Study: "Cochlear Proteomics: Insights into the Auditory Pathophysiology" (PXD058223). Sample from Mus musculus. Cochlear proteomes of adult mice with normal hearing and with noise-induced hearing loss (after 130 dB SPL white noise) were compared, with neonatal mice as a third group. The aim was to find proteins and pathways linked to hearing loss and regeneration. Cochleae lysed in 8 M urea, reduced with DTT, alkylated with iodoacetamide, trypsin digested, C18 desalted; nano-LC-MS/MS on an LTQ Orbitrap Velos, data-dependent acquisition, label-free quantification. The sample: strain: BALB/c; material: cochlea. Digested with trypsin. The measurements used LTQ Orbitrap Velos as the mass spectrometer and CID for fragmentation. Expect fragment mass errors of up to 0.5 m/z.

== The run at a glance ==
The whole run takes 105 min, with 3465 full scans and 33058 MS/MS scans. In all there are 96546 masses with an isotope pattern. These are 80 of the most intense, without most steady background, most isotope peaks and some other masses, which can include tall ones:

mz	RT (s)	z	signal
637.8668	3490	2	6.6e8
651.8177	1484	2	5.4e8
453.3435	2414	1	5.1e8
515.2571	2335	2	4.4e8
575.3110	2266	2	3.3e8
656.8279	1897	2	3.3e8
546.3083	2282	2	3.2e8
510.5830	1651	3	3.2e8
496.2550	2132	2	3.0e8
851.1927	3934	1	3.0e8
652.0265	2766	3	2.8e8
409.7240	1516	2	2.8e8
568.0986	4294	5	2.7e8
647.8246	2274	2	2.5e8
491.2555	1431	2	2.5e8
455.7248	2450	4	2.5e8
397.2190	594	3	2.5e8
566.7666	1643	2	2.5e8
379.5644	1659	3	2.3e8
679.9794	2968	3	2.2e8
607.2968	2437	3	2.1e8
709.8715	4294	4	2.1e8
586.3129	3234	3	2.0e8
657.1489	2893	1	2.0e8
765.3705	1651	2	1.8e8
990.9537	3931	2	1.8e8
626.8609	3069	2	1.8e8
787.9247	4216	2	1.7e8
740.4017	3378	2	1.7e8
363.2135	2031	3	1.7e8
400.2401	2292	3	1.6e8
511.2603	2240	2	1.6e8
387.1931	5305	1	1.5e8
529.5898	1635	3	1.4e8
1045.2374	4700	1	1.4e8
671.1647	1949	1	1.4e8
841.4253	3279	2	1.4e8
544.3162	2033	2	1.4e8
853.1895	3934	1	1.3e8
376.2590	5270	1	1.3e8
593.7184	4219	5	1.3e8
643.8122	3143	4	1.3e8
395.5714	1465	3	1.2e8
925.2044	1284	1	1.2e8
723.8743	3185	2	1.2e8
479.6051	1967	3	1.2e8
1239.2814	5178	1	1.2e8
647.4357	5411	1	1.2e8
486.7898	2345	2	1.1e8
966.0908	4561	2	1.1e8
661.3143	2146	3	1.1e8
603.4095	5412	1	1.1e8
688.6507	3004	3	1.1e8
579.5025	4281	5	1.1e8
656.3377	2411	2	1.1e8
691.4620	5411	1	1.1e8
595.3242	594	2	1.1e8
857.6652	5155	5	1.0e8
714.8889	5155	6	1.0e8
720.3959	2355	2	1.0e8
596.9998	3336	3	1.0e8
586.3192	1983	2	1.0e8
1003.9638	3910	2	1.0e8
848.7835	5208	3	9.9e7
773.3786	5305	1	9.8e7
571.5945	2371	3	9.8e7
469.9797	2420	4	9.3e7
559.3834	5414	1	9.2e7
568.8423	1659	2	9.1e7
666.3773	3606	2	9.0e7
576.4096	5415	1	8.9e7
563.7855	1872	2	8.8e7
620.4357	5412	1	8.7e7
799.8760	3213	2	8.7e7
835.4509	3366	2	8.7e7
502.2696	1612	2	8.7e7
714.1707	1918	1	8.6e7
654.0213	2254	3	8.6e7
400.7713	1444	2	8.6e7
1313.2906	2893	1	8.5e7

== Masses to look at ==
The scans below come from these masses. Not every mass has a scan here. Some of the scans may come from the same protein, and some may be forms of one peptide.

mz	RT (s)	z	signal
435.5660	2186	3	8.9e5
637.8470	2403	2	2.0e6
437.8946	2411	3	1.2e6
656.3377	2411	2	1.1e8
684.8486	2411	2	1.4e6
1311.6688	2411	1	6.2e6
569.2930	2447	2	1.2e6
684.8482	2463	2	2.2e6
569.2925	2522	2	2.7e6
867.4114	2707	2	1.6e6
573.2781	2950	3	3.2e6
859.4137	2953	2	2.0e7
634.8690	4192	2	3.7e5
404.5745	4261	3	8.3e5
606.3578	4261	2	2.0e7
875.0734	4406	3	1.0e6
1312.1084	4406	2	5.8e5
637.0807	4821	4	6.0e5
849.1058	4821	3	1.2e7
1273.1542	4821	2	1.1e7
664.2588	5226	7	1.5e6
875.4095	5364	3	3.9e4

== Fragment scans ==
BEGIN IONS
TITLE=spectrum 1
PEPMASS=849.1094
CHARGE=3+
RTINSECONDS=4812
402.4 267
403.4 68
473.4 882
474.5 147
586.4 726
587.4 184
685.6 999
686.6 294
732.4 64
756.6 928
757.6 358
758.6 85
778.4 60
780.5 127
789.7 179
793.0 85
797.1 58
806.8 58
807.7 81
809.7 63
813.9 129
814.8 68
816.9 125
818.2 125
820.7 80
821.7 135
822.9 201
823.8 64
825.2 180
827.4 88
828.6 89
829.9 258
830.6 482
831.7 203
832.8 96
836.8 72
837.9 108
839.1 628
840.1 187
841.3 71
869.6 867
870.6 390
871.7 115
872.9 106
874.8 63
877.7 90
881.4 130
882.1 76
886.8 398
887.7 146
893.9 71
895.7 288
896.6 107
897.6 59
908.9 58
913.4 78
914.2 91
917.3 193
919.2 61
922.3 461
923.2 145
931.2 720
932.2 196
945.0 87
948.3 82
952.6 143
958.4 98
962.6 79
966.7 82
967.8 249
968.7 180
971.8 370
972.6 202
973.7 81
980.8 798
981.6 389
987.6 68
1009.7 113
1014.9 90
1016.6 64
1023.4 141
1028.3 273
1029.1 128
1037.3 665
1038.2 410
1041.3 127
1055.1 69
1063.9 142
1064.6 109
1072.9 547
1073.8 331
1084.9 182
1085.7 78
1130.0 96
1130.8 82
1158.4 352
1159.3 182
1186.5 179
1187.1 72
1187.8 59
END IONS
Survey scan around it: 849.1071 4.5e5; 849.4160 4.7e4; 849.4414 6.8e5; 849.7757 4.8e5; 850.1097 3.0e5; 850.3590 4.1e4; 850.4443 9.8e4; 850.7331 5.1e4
Rank 1: TEFSFTDYNTKENVLAVLANIR - good
Peak labels:
* 402.4 = y3
* 473.4 = y4
* 586.4 = y5
* 685.6 = y6
* 756.6 = y7
* 869.6 = y8
* 968.7 = y9
* 917.3 = y16 2+
* 967.8 = y17 2+
* 1041.3 = y18 2+
* 1084.9 = y19 2+
* 1158.4 = y20 2+
* 732.4 = b12 2+
* 789.7 = b13 2+
* 839.1 = b14 2+
* 895.7 = b15 2+
* 931.2 = b16 2+
* 980.8 = b17 2+
* 1037.3 = b18 2+
* 1072.9 = b19 2+
* 1186.5 = b21 2+
* 780.5 = b13-H2O 2+
* 1028.3 = b18-H2O 2+
* 403.4 = y3 isotope
* 474.5 = y4 isotope
* 587.4 = y5 isotope
* 686.6 = y6 isotope
* 757.6 = y7 isotope
* 870.6 = y8 isotope

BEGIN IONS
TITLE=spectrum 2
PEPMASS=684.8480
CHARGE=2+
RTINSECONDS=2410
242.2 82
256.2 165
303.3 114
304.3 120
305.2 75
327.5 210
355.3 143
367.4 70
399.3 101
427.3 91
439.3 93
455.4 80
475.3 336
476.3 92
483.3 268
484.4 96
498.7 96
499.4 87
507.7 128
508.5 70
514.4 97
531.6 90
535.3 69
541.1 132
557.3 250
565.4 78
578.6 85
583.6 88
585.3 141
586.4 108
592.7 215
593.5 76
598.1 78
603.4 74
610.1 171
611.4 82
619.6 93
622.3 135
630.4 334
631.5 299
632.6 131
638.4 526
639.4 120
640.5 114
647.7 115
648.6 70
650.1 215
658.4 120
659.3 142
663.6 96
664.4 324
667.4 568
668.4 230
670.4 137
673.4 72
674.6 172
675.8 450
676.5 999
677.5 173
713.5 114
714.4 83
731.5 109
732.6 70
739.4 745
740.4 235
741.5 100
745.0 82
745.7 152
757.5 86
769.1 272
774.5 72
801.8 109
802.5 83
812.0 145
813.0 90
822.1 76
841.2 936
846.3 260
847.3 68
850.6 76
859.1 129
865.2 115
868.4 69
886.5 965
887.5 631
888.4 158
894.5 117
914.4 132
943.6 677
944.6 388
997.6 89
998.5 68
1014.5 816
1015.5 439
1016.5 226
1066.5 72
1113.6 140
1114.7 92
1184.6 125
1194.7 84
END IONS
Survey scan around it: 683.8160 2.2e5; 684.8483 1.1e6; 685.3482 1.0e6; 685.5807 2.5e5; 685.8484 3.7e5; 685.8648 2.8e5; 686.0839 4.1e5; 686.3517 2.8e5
Rank 1: IAAVQFTYD(cam)QR - good
Peak labels:
* 303.3 = y2
* 475.3 = y3
* 638.4 = y4
* 739.4 = y5
* 886.5 = y6
* 1014.5 = y7
* 1113.6 = y8
* 557.3 = y8 2+
* 1184.6 = y9
* 256.2 = b3
* 355.3 = b4
* 483.3 = b5
* 630.4 = b6
* 731.5 = b7
* 894.5 = b8
* 1066.5 = b9
* 1194.7 = b10
* 868.4 = y6-H2O
* 713.5 = b7-H2O
* 675.8 = precursor-H2O 2+
* 476.3 = y3 isotope
* 484.4 = b5 isotope
* 639.4 = y4 isotope
* 740.4 = y5 isotope
* 887.5 = y6 isotope
* 1015.5 = y7 isotope
* 1114.7 = y8 isotope

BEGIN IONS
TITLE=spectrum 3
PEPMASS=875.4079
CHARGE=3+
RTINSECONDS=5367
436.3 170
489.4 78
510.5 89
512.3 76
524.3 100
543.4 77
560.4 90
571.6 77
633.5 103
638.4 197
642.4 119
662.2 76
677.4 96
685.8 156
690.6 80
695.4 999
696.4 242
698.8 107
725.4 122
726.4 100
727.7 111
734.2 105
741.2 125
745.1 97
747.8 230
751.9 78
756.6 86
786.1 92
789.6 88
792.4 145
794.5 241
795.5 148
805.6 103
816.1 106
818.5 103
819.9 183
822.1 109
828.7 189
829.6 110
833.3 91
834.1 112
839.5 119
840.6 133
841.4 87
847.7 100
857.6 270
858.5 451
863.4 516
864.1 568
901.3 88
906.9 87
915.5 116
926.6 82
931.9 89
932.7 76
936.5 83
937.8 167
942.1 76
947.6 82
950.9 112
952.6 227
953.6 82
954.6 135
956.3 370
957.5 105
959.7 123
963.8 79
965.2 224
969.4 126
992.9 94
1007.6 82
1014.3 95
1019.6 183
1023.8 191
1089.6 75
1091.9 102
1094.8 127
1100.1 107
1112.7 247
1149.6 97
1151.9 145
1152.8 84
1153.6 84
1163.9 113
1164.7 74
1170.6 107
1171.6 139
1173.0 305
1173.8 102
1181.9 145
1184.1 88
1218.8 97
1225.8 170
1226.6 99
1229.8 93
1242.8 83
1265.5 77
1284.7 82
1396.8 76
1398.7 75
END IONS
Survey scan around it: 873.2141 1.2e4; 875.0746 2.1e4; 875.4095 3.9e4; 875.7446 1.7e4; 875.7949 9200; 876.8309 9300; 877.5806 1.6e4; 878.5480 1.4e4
Rank 1: TC(cam)YNSVNIAFLIDGSSSVGDSNFR at M+1 - fair
Peak labels:
* 436.3 = y3
* 638.4 = y5
* 695.4 = y6
* 794.5 = y7
* 1112.7 = y11
* 727.7 = y14 2+
* 1100.1 = y21 2+
* 1181.9 = y22 2+
* 725.4 = b6
* 839.5 = b7
* 952.6 = b8
* 512.3 = b9 2+
* 1170.6 = b10
* 1396.8 = b12
* 756.6 = b13 2+
* 828.7 = b15 2+
* 915.5 = b17 2+
* 965.2 = b18 2+
* 1094.8 = b21 2+
* 1151.9 = b22 2+
* 677.4 = y6-H2O
* 662.2 = y13-H2O 2+
* 1153.6 = b10-NH3
* 863.4 = b16-H2O 2+
* 956.3 = b18-H2O 2+
* 696.4 = y6 isotope
* 795.5 = y7 isotope
* 953.6 = b8 isotope

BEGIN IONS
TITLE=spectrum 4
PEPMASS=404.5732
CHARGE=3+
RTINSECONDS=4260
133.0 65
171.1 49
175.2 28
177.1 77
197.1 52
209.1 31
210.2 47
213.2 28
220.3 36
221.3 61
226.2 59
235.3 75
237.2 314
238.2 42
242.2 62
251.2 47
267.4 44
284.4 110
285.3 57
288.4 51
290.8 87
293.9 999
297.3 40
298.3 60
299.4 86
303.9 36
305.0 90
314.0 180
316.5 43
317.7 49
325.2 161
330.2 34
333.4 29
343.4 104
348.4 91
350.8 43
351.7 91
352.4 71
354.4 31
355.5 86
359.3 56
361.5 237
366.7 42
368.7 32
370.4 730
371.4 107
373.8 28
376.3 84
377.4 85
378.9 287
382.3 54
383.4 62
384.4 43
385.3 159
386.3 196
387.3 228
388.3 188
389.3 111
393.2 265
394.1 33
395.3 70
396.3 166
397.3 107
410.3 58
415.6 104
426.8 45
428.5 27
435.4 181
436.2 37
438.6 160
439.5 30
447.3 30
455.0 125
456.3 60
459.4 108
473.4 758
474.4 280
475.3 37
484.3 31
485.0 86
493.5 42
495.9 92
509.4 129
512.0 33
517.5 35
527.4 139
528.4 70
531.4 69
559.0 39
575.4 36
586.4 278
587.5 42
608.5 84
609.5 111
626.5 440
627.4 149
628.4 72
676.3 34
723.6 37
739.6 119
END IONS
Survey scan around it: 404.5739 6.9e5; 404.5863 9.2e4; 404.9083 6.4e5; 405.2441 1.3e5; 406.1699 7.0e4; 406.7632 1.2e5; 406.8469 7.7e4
Compared with scan 1, the neutral mass is about 1333.61 Da lighter. Recurring here: scan 1's y4 and y5. Shifted by that mass, divided by the ion's charge: that scan's b17 2+ to 314.0 (b6 2+ here), b18 2+ to 370.4 (b7 2+ here).
Rank 1: ENVLAVLANIR - firm
Peak labels:
* 175.2 = y1
* 473.4 = y4
* 237.2 = y4 2+
* 586.4 = y5
* 293.9 = y5 2+
* 378.9 = y7 2+
* 435.4 = y8 2+
* 485.0 = y9 2+
* 527.4 = b5
* 626.5 = b6
* 314.0 = b6 2+
* 739.6 = b7
* 370.4 = b7 2+
* 385.3 = y3-NH3
* 226.2 = b2-H2O
* 325.2 = b3-H2O
* 509.4 = b5-H2O
* 608.5 = b6-H2O
* 343.4 = y6 2+ or b3
* 474.4 = y4 isotope
* 587.5 = y5 isotope
* 627.4 = b6 isotope

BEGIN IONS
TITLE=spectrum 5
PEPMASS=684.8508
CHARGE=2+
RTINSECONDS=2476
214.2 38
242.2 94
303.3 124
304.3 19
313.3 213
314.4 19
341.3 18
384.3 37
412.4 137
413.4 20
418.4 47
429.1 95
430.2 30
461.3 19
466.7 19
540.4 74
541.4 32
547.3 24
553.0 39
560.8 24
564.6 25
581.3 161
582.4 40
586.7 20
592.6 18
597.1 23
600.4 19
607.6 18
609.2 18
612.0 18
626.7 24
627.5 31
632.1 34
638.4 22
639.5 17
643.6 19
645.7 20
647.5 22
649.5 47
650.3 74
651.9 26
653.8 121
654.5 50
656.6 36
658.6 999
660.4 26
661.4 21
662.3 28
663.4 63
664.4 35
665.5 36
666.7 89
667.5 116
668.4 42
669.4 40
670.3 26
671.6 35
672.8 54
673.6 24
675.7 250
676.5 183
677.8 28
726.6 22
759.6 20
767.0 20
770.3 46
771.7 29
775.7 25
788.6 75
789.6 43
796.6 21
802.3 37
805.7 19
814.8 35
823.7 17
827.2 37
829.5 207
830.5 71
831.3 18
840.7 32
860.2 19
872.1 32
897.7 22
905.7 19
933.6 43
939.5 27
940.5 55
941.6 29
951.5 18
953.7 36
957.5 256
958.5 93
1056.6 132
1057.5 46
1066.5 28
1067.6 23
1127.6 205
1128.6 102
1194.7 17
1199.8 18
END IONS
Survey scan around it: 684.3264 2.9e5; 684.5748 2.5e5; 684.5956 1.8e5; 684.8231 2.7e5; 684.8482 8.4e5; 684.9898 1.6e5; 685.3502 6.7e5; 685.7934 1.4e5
Rank 1: (cam)-IAAVQFTYDQR - fair
Peak labels:
* 303.3 = y2
* 418.4 = y3
* 581.3 = y4
* 829.5 = y6
* 957.5 = y7
* 1056.6 = y8
* 1127.6 = y9
* 242.2 = b2
* 313.3 = b3
* 412.4 = b4
* 540.4 = b5
* 788.6 = b7
* 939.5 = y7-H2O
* 940.5 = y7-NH3
* 933.6 = b8-H2O
* 214.2 = a2
* 384.3 = a4
* 675.7 = precursor-H2O 2+
* 413.4 = b4 isotope
* 541.4 = b5 isotope
* 582.4 = y4 isotope
* 789.6 = b7 isotope
* 830.5 = y6 isotope
* 941.6 = y7-NH3 isotope
* 958.5 = y7 isotope
* 1057.5 = y8 isotope
* 1128.6 = y9 isotope

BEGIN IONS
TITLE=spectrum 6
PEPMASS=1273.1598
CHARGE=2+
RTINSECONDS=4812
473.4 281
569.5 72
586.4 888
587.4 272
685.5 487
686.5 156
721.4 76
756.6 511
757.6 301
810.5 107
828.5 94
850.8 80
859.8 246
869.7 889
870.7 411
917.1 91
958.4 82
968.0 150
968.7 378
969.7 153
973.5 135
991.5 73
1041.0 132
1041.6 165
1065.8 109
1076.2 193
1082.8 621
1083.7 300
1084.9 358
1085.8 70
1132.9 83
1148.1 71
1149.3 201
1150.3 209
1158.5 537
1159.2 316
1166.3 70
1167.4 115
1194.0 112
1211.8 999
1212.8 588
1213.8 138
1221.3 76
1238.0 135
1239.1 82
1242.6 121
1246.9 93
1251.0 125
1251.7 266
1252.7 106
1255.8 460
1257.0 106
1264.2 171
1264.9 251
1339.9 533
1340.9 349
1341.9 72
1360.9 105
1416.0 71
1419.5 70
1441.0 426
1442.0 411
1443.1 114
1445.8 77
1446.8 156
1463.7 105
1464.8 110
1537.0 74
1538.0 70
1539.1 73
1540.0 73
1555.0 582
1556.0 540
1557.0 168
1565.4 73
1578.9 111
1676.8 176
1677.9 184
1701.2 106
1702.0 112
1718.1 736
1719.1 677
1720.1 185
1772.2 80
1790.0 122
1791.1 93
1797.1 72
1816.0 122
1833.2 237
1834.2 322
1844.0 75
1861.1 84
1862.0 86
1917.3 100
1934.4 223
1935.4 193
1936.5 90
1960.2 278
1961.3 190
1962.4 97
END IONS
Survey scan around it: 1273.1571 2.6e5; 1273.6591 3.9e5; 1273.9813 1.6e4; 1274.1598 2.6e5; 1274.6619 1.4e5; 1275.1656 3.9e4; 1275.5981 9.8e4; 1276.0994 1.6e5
Same neutral mass as scan 1, in a different charge state and at about the same time. The peaks in common include scan 1's y5, y6, y7, y8, y9, y16 2+, y19 2+ and y20 2+.
Rank 1: TEFSFTDYNTKENVLAVLANIR - firm
Peak labels:
* 473.4 = y4
* 586.4 = y5
* 685.5 = y6
* 756.6 = y7
* 869.7 = y8
* 968.7 = y9
* 1082.8 = y10
* 1211.8 = y11
* 1339.9 = y12
* 1441.0 = y13
* 1555.0 = y14
* 1718.1 = y15
* 859.8 = y15 2+
* 1833.2 = y16
* 917.1 = y16 2+
* 1084.9 = y19 2+
* 1158.5 = y20 2+
* 828.5 = b7
* 991.5 = b8
* 1463.7 = b12
* 1676.8 = b14
* 1790.0 = b15
* 1861.1 = b16
* 569.5 = y5-NH3
* 1065.8 = y10-NH3
* 1537.0 = y14-H2O
* 810.5 = b7-H2O
* 973.5 = b8-H2O
* 1445.8 = b12-H2O
* 1446.8 = b12-NH3
* 1844.0 = b16-NH3
* 1264.2 = precursor-H2O 2+
* 587.4 = y5 isotope
* 686.5 = y6 isotope
* 757.6 = y7 isotope
* 870.7 = y8 isotope
* 969.7 = y9 isotope
* 1083.7 = y10 isotope
* 1212.8 = y11 isotope
* 1340.9 = y12 isotope
* 1442.0 = y13 isotope
* 1464.8 = b12 isotope
* 1556.0 = y14 isotope
* 1677.9 = b14 isotope
* 1719.1 = y15 isotope
* 1791.1 = b15 isotope
* 1834.2 = y16 isotope
* 1862.0 = b16 isotope

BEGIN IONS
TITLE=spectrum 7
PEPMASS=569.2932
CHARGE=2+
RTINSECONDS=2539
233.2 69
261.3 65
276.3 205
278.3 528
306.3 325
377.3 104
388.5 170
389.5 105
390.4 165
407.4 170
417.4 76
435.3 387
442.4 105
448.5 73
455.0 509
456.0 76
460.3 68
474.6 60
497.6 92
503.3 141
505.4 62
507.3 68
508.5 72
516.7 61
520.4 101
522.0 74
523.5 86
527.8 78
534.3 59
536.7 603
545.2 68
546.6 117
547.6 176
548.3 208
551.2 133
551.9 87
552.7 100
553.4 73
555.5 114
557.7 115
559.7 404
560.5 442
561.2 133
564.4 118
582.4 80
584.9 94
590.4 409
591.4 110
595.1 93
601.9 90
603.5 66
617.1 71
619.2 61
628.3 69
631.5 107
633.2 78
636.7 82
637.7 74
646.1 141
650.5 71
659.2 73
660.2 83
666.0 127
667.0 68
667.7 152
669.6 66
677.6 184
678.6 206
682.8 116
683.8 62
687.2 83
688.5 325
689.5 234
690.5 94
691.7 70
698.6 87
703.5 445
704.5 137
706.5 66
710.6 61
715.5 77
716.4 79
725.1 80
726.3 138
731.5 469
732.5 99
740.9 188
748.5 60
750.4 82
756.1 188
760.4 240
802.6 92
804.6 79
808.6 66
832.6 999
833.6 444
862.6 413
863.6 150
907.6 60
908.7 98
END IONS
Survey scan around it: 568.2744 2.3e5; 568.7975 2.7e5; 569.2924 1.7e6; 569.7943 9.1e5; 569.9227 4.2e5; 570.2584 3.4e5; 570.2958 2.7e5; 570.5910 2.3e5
Rank 1: (cam)-TFEISDIGAK - fair
Peak labels:
* 388.5 = y4
* 503.3 = y5
* 590.4 = y6
* 703.5 = y7
* 832.6 = y8
* 306.3 = b2
* 435.3 = b3
* 548.3 = b4
* 750.4 = b6
* 278.3 = a2
* 407.4 = a3
* 520.4 = a4
* 560.5 = precursor-H2O 2+
* 591.4 = y6 isotope
* 704.5 = y7 isotope
* 833.6 = y8 isotope

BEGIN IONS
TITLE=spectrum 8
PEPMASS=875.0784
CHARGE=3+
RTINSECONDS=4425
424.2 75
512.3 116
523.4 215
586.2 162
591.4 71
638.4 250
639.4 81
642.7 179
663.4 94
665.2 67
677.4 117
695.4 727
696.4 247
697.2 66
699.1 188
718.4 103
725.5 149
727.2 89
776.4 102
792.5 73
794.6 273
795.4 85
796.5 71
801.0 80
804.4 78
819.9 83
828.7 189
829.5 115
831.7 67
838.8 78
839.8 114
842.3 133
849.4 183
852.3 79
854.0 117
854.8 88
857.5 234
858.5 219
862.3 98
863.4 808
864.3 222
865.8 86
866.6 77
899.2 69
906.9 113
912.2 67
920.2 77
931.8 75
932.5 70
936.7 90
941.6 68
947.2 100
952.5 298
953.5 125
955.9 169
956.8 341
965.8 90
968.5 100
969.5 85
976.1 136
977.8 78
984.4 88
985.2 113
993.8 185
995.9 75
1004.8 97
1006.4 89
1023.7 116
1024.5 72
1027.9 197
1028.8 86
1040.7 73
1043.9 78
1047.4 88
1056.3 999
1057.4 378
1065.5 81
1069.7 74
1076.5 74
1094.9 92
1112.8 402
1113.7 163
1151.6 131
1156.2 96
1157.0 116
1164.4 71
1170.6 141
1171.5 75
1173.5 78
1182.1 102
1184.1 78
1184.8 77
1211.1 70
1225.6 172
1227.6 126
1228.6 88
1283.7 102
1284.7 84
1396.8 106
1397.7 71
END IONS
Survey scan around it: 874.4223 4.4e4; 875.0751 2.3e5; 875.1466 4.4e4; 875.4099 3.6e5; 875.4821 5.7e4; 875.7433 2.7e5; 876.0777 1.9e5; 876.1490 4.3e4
Rank 1: TC(cam)YNSVNIAFLIDGSSSVGDSNFR - firm
Peak labels:
* 523.4 = y4
* 638.4 = y5
* 695.4 = y6
* 794.6 = y7
* 968.5 = y9
* 1112.8 = y11
* 1227.6 = y12
* 801.0 = y15 2+
* 952.5 = b8
* 1170.6 = b10
* 1283.7 = b11
* 1396.8 = b12
* 699.1 = b12 2+
* 828.7 = b15 2+
* 993.8 = b19 2+
* 1151.6 = b22 2+
* 677.4 = y6-H2O
* 639.4 = y5 isotope
* 696.4 = y6 isotope
* 795.4 = y7 isotope
* 953.5 = b8 isotope
* 1113.7 = y11 isotope
* 1171.5 = b10 isotope
* 1228.6 = y12 isotope
* 1284.7 = b11 isotope
* 1397.7 = b12 isotope

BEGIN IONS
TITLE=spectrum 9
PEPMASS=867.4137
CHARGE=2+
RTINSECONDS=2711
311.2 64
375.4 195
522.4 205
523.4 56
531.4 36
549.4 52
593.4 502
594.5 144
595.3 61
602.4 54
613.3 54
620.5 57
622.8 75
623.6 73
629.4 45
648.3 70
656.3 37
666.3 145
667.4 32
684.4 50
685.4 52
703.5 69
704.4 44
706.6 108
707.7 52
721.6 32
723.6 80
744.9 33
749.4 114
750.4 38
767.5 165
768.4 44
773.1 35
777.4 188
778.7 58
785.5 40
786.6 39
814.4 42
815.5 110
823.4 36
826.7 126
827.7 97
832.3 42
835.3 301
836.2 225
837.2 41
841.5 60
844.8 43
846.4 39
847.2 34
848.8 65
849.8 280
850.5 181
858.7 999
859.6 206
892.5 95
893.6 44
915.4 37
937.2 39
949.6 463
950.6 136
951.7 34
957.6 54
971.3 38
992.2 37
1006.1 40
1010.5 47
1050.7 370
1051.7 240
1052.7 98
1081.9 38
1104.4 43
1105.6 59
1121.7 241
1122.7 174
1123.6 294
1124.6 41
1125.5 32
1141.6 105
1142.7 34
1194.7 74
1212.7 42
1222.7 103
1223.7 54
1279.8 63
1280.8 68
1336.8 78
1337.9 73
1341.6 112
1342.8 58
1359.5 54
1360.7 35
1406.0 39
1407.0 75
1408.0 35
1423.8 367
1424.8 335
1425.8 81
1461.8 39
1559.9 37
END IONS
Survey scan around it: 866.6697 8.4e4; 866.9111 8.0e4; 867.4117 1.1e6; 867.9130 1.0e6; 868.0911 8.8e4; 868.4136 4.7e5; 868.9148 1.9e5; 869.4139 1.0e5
Rank 1: YM(ox)SGGTATGDAIAFTVR - firm
Peak labels:
* 375.4 = y3
* 522.4 = y4
* 593.4 = y5
* 706.6 = y6
* 777.4 = y7
* 892.5 = y8
* 949.6 = y9
* 1050.7 = y10
* 1121.7 = y11
* 1222.7 = y12
* 1279.8 = y13
* 1336.8 = y14
* 1423.8 = y15
* 311.2 = b2
* 613.3 = b6
* 684.4 = b7
* 785.5 = b8
* 957.6 = b10
* 1141.6 = b12
* 1212.7 = b13
* 1559.9 = b16
* 666.3 = b7-H2O
* 767.5 = b8-H2O
* 1010.5 = b11-H2O
* 1123.6 = b12-H2O
* 1341.6 = b14-H2O
* 656.3 = a7
* 814.4 = a9
* 858.7 = precursor-H2O 2+
* 523.4 = y4 isotope
* 594.5 = y5 isotope
* 667.4 = b7-H2O isotope
* 707.7 = y6 isotope
* 768.4 = b8-H2O isotope
* 893.6 = y8 isotope
* 950.6 = y9 isotope
* 1051.7 = y10 isotope
* 1122.7 = y11 isotope
* 1124.6 = b12-H2O isotope
* 1142.7 = b12 isotope
* 1223.7 = y12 isotope
* 1337.9 = y14 isotope
* 1342.8 = b14-H2O isotope
* 1424.8 = y15 isotope

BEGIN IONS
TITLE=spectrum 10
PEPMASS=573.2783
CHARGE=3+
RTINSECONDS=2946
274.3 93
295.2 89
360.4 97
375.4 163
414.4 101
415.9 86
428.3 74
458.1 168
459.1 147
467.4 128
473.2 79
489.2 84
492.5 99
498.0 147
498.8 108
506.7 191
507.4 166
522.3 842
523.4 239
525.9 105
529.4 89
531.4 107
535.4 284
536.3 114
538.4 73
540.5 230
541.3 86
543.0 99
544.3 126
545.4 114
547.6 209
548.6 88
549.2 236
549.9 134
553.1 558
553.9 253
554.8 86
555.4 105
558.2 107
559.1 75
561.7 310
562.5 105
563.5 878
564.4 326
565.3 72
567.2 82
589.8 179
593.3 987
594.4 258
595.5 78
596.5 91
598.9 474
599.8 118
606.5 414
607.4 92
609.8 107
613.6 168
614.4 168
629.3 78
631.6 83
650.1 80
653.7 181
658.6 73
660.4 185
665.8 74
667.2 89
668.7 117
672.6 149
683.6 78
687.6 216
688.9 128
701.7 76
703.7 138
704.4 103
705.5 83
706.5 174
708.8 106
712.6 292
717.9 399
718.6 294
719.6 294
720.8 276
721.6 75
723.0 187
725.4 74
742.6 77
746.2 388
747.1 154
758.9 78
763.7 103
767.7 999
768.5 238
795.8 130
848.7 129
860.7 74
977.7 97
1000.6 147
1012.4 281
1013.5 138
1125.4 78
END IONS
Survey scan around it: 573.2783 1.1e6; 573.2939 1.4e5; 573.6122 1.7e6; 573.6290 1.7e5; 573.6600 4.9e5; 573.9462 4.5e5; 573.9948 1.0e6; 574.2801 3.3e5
Compared with scan 9, the neutral mass is about 16.00 Da lighter. The peaks in common include that scan's y3, y4, y5 and y6. Shifted by that mass: that scan's b2 to 295.2, b12 to 1125.4.
Rank 1: YMSGGTATGDAIAFTVR - firm
Peak labels:
* 274.3 = y2
* 375.4 = y3
* 522.3 = y4
* 593.3 = y5
* 706.5 = y6
* 525.9 = y10 2+
* 561.7 = y11 2+
* 712.6 = y15 2+
* 295.2 = b2
* 1012.4 = b11
* 506.7 = b11 2+
* 1125.4 = b12
* 563.5 = b12 2+
* 598.9 = b13 2+
* 672.6 = b14 2+
* 723.0 = b15 2+
* 523.4 = y4 isotope
* 594.4 = y5 isotope
* 1013.5 = b11 isotope

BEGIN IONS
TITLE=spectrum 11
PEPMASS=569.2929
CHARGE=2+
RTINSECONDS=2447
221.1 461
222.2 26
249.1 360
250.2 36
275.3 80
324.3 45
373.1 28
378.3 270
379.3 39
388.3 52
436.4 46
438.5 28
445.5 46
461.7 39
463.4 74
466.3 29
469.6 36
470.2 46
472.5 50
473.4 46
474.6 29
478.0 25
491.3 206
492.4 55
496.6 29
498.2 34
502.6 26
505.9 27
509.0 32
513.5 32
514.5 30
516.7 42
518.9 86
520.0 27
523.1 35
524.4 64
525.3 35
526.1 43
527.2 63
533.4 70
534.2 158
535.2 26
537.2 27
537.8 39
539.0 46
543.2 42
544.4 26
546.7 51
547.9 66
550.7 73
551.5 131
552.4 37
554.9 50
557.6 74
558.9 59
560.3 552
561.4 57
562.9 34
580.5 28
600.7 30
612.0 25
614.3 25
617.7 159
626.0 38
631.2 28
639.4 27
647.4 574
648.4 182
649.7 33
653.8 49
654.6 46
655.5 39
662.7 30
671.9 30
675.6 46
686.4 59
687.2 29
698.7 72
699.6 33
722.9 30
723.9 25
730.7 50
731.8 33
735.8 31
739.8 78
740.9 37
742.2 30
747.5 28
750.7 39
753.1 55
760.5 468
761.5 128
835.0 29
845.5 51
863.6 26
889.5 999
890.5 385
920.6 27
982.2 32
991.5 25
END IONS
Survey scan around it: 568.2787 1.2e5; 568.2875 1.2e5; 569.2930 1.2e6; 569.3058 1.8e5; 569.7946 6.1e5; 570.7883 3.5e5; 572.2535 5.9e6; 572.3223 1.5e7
Rank 1: TFEISD(cam)IGAK - fair
Peak labels:
* 275.3 = y3
* 388.3 = y4
* 647.4 = y6
* 760.5 = y7
* 889.5 = y8
* 518.9 = y9 2+
* 249.1 = b2
* 378.3 = b3
* 491.3 = b4
* 863.6 = b7
* 920.6 = b8
* 991.5 = b9
* 845.5 = b7-H2O
* 221.1 = a2
* 379.3 = b3 isotope
* 492.4 = b4 isotope
* 648.4 = y6 isotope
* 761.5 = y7 isotope
* 890.5 = y8 isotope

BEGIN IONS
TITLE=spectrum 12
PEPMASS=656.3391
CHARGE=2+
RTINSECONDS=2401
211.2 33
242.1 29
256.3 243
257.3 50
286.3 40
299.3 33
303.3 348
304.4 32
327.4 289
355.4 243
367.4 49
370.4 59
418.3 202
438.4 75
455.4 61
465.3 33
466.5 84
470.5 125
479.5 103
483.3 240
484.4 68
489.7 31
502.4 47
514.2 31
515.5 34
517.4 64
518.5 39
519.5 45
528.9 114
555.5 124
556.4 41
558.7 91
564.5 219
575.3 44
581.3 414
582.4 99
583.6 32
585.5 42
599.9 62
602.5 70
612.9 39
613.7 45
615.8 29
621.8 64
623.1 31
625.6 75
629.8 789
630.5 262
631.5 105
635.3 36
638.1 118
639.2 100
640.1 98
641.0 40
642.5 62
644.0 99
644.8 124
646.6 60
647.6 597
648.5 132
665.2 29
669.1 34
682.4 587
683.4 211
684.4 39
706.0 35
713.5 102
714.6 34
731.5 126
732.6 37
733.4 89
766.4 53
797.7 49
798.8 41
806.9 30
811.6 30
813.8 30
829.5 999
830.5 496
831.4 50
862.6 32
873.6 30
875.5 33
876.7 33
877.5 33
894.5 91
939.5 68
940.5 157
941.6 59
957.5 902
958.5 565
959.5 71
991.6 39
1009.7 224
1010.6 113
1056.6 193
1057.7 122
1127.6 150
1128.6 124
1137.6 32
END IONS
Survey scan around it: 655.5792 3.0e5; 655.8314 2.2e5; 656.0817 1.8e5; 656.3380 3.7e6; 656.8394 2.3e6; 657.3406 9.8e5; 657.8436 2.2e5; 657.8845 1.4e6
Relative to scan 2, the neutral mass is about 57.02 Da lighter. Recurring here: scan 2's b3, b4, b5, b7, b8 and y2. Moved by the same mass: scan 2's b9 to 1009.7, b10 to 1137.6, y3 to 418.3, y4 to 581.3, y5 to 682.4.
Rank 1: IAAVQFTYDQR - firm
Peak labels:
* 303.3 = y2
* 418.3 = y3
* 581.3 = y4
* 682.4 = y5
* 829.5 = y6
* 957.5 = y7
* 479.5 = y7 2+
* 1056.6 = y8
* 528.9 = y8 2+
* 1127.6 = y9
* 256.3 = b3
* 355.4 = b4
* 483.3 = b5
* 731.5 = b7
* 894.5 = b8
* 1009.7 = b9
* 1137.6 = b10
* 286.3 = y2-NH3
* 939.5 = y7-H2O
* 940.5 = y7-NH3
* 470.5 = y7-H2O 2+
* 555.5 = y9-H2O 2+
* 465.3 = b5-H2O
* 466.5 = b5-NH3
* 713.5 = b7-H2O
* 991.6 = b9-H2O
* 327.4 = a4
* 455.4 = a5
* 647.6 = precursor-H2O 2+
* 484.4 = b5 isotope
* 582.4 = y4 isotope
* 683.4 = y5 isotope
* 732.6 = b7 isotope
* 830.5 = y6 isotope
* 941.6 = y7-NH3 isotope
* 958.5 = y7 isotope
* 1010.6 = b9 isotope
* 1057.7 = y8 isotope
* 1128.6 = y9 isotope

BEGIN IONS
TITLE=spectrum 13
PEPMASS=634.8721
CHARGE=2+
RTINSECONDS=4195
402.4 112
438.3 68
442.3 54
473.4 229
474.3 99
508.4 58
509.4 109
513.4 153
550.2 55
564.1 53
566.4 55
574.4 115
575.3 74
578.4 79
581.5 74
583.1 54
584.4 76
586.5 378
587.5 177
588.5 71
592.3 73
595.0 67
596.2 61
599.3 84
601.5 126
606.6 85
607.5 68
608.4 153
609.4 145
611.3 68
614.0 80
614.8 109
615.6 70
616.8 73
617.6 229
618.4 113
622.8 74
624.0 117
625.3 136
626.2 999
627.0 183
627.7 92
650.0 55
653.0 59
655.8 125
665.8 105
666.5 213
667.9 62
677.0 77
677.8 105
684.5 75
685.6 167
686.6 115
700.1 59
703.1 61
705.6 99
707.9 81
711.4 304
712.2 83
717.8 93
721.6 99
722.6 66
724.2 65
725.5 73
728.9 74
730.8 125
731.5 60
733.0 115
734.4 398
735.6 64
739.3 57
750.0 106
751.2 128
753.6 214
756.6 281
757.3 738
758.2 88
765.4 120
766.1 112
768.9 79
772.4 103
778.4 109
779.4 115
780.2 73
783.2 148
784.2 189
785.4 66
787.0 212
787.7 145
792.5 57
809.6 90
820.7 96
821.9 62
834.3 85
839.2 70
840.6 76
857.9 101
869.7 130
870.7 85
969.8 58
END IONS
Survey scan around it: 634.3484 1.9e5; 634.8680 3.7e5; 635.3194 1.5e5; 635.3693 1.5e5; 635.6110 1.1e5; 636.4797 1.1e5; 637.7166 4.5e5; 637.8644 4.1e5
Relative to scan 4, this peptide measures about 57.03 Da heavier. The peaks in common include that scan's y4 and y5. Shifted by that mass: scan 4's b5 to 584.4.
Rank 1: (cam)-ENVLAVLANIR - tentative; alternatively E(cam)NVLAVLANIR - speculative
Peak labels for the leading candidate:
* 402.4 = y3
* 473.4 = y4
* 586.5 = y5
* 685.6 = y6
* 756.6 = y7
* 869.7 = y8
* 513.4 = b4
* 584.4 = b5
* 566.4 = b5-H2O
* 626.2 = precursor-H2O 2+
* 474.3 = y4 isotope
* 587.5 = y5 isotope
* 870.7 = y8 isotope

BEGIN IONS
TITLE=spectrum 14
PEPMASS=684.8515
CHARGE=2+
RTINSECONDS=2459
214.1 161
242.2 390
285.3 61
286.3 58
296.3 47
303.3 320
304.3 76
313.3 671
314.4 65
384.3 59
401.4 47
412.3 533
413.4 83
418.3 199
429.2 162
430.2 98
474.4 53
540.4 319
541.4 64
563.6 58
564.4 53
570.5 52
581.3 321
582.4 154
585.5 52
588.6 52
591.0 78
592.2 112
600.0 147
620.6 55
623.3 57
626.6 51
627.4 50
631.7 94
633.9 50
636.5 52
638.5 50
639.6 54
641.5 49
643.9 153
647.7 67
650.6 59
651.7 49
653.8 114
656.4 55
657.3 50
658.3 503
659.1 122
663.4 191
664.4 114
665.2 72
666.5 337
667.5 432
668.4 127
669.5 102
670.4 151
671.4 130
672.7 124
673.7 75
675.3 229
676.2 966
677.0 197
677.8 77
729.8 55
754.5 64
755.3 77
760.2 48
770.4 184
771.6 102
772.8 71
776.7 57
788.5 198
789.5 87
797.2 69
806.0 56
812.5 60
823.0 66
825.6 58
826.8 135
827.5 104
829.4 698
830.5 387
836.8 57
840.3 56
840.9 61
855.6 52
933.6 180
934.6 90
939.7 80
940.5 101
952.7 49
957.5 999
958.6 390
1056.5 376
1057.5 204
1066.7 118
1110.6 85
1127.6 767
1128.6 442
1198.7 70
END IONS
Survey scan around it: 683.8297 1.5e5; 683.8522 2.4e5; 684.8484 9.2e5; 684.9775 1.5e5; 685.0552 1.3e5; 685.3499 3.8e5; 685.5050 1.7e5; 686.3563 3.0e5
Relative to scan 12, the neutral mass is about 57.02 Da heavier. The peaks in common include scan 12's y2, y3, y4, y6, y7, y8 and y9. Moved by the same mass: scan 12's b3 to 313.3, b4 to 412.3, b5 to 540.4, b7 to 788.5, b9 to 1066.7.
Rank 1: (cam)-IAAVQFTYDQR - good
Peak labels:
* 303.3 = y2
* 418.3 = y3
* 581.3 = y4
* 829.4 = y6
* 957.5 = y7
* 1056.5 = y8
* 1127.6 = y9
* 1198.7 = y10
* 600.0 = y10 2+
* 242.2 = b2
* 313.3 = b3
* 412.3 = b4
* 540.4 = b5
* 788.5 = b7
* 1066.7 = b9
* 812.5 = y6-NH3
* 940.5 = y7-NH3
* 1110.6 = y9-NH3
* 670.4 = b6-NH3
* 933.6 = b8-H2O
* 214.1 = a2
* 384.3 = a4
* 676.2 = precursor-H2O 2+
* 413.4 = b4 isotope
* 541.4 = b5 isotope
* 582.4 = y4 isotope
* 789.5 = b7 isotope
* 830.5 = y6 isotope
* 958.6 = y7 isotope
* 1057.5 = y8 isotope
* 1128.6 = y9 isotope

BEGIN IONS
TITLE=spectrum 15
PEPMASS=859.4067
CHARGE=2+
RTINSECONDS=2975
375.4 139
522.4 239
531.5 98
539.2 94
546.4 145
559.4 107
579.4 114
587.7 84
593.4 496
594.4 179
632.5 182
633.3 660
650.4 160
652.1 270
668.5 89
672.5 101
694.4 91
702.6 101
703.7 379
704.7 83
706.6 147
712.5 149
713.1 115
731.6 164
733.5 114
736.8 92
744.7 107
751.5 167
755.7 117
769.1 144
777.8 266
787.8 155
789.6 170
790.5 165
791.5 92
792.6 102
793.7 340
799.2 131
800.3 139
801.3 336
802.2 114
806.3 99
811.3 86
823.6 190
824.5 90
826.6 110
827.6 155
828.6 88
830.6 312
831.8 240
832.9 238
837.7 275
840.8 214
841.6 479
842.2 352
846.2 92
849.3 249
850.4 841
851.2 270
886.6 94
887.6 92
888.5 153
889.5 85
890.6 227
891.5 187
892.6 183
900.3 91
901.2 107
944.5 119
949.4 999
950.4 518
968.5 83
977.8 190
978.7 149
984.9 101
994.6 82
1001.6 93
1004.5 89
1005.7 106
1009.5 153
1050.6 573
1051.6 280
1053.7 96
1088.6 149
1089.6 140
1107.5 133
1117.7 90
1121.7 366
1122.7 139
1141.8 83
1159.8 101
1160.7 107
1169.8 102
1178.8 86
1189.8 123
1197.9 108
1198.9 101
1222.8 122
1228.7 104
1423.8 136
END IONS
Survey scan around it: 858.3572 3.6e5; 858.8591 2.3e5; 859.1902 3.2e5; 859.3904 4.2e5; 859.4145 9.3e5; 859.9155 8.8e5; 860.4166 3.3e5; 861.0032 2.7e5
Same neutral mass as scan 10, at another charge and at about the same time. The peaks in common include scan 10's y3, y4, y5, y6 and y15 2+.
Rank 1: YMSGGTATGDAIAFTVR - good
Peak labels:
* 375.4 = y3
* 522.4 = y4
* 593.4 = y5
* 706.6 = y6
* 892.6 = y8
* 949.4 = y9
* 1050.6 = y10
* 1121.7 = y11
* 1222.8 = y12
* 1423.8 = y15
* 712.5 = y15 2+
* 668.5 = b7
* 579.4 = b6-H2O
* 650.4 = b7-H2O
* 1107.5 = b12-H2O
* 850.4 = precursor-H2O 2+
* 594.4 = y5 isotope
* 950.4 = y9 isotope
* 1051.6 = y10 isotope
* 1122.7 = y11 isotope

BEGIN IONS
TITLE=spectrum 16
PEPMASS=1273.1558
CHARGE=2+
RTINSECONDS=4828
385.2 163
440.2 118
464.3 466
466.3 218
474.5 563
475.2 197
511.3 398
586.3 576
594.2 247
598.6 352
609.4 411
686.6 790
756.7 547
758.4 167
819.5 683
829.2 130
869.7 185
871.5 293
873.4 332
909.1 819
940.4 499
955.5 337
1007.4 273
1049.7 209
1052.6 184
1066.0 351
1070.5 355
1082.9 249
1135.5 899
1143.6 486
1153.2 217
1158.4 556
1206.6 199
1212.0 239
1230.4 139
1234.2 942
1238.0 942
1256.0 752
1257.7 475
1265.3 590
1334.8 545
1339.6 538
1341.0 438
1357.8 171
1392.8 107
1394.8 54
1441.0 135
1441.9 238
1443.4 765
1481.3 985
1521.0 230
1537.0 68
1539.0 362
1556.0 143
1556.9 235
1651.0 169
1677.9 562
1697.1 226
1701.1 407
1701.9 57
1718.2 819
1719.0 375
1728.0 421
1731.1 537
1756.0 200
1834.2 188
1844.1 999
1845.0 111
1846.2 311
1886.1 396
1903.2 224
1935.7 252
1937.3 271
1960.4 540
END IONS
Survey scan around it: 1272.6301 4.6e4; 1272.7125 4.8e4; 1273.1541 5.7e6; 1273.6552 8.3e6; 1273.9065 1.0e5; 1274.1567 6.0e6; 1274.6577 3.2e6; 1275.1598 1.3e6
Same precursor as scan 6 and at about the same time. Recurring here: scan 6's y5, y7, y8, y10, y11, y13, y15 and y20 2+.
Rank 1: TEFSFTDYNTKENVLAVLANIR - good
Peak labels:
* 586.3 = y5
* 756.7 = y7
* 869.7 = y8
* 1082.9 = y10
* 1212.0 = y11
* 1441.0 = y13
* 1718.2 = y15
* 1158.4 = y20 2+
* 1206.6 = b10
* 1334.8 = b11
* 1537.0 = y14-H2O

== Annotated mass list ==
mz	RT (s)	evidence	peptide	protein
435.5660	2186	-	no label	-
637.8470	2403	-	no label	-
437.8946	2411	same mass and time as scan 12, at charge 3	IAAVQFTYDQR	Coch
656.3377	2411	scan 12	IAAVQFTYDQR	Coch
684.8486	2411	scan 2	IAAVQFTYD(cam)QR	Coch
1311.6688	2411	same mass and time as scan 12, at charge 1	IAAVQFTYDQR	Coch
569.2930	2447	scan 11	TFEISD(cam)IGAK (uncertain)	Coch, if the peptide is right
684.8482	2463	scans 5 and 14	(cam)-IAAVQFTYDQR	Coch
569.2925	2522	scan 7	(cam)-TFEISDIGAK (uncertain)	Coch, if the peptide is right
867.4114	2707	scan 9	YM(ox)SGGTATGDAIAFTVR	Coch
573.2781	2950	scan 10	YMSGGTATGDAIAFTVR	Coch
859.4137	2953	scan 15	YMSGGTATGDAIAFTVR	Coch
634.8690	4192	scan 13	(cam)-ENVLAVLANIR (uncertain)	Coch, if the peptide is right
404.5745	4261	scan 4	ENVLAVLANIR	Coch
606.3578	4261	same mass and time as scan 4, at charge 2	ENVLAVLANIR	Coch
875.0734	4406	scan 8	TC(cam)YNSVNIAFLIDGSSSVGDSNFR	Coch
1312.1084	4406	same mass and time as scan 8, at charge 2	TC(cam)YNSVNIAFLIDGSSSVGDSNFR	Coch
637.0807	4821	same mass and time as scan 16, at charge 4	TEFSFTDYNTKENVLAVLANIR	Coch
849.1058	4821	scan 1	TEFSFTDYNTKENVLAVLANIR	Coch
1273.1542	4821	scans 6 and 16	TEFSFTDYNTKENVLAVLANIR	Coch
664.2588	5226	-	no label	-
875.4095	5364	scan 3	TC(cam)YNSVNIAFLIDGSSSVGDSNFR at M+1 (uncertain)	Coch, if the peptide is right

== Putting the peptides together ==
- Scans 1, 2, 4, 6, 8, 9, 10, 12, 14, 15 and 16: 5 peptides of Cochlin (Coch, Q62507). These scans cover residues 363-386 and 408-457 of its 552 residues. Scans 3, 5, 7, 11 and 13 may belong here too.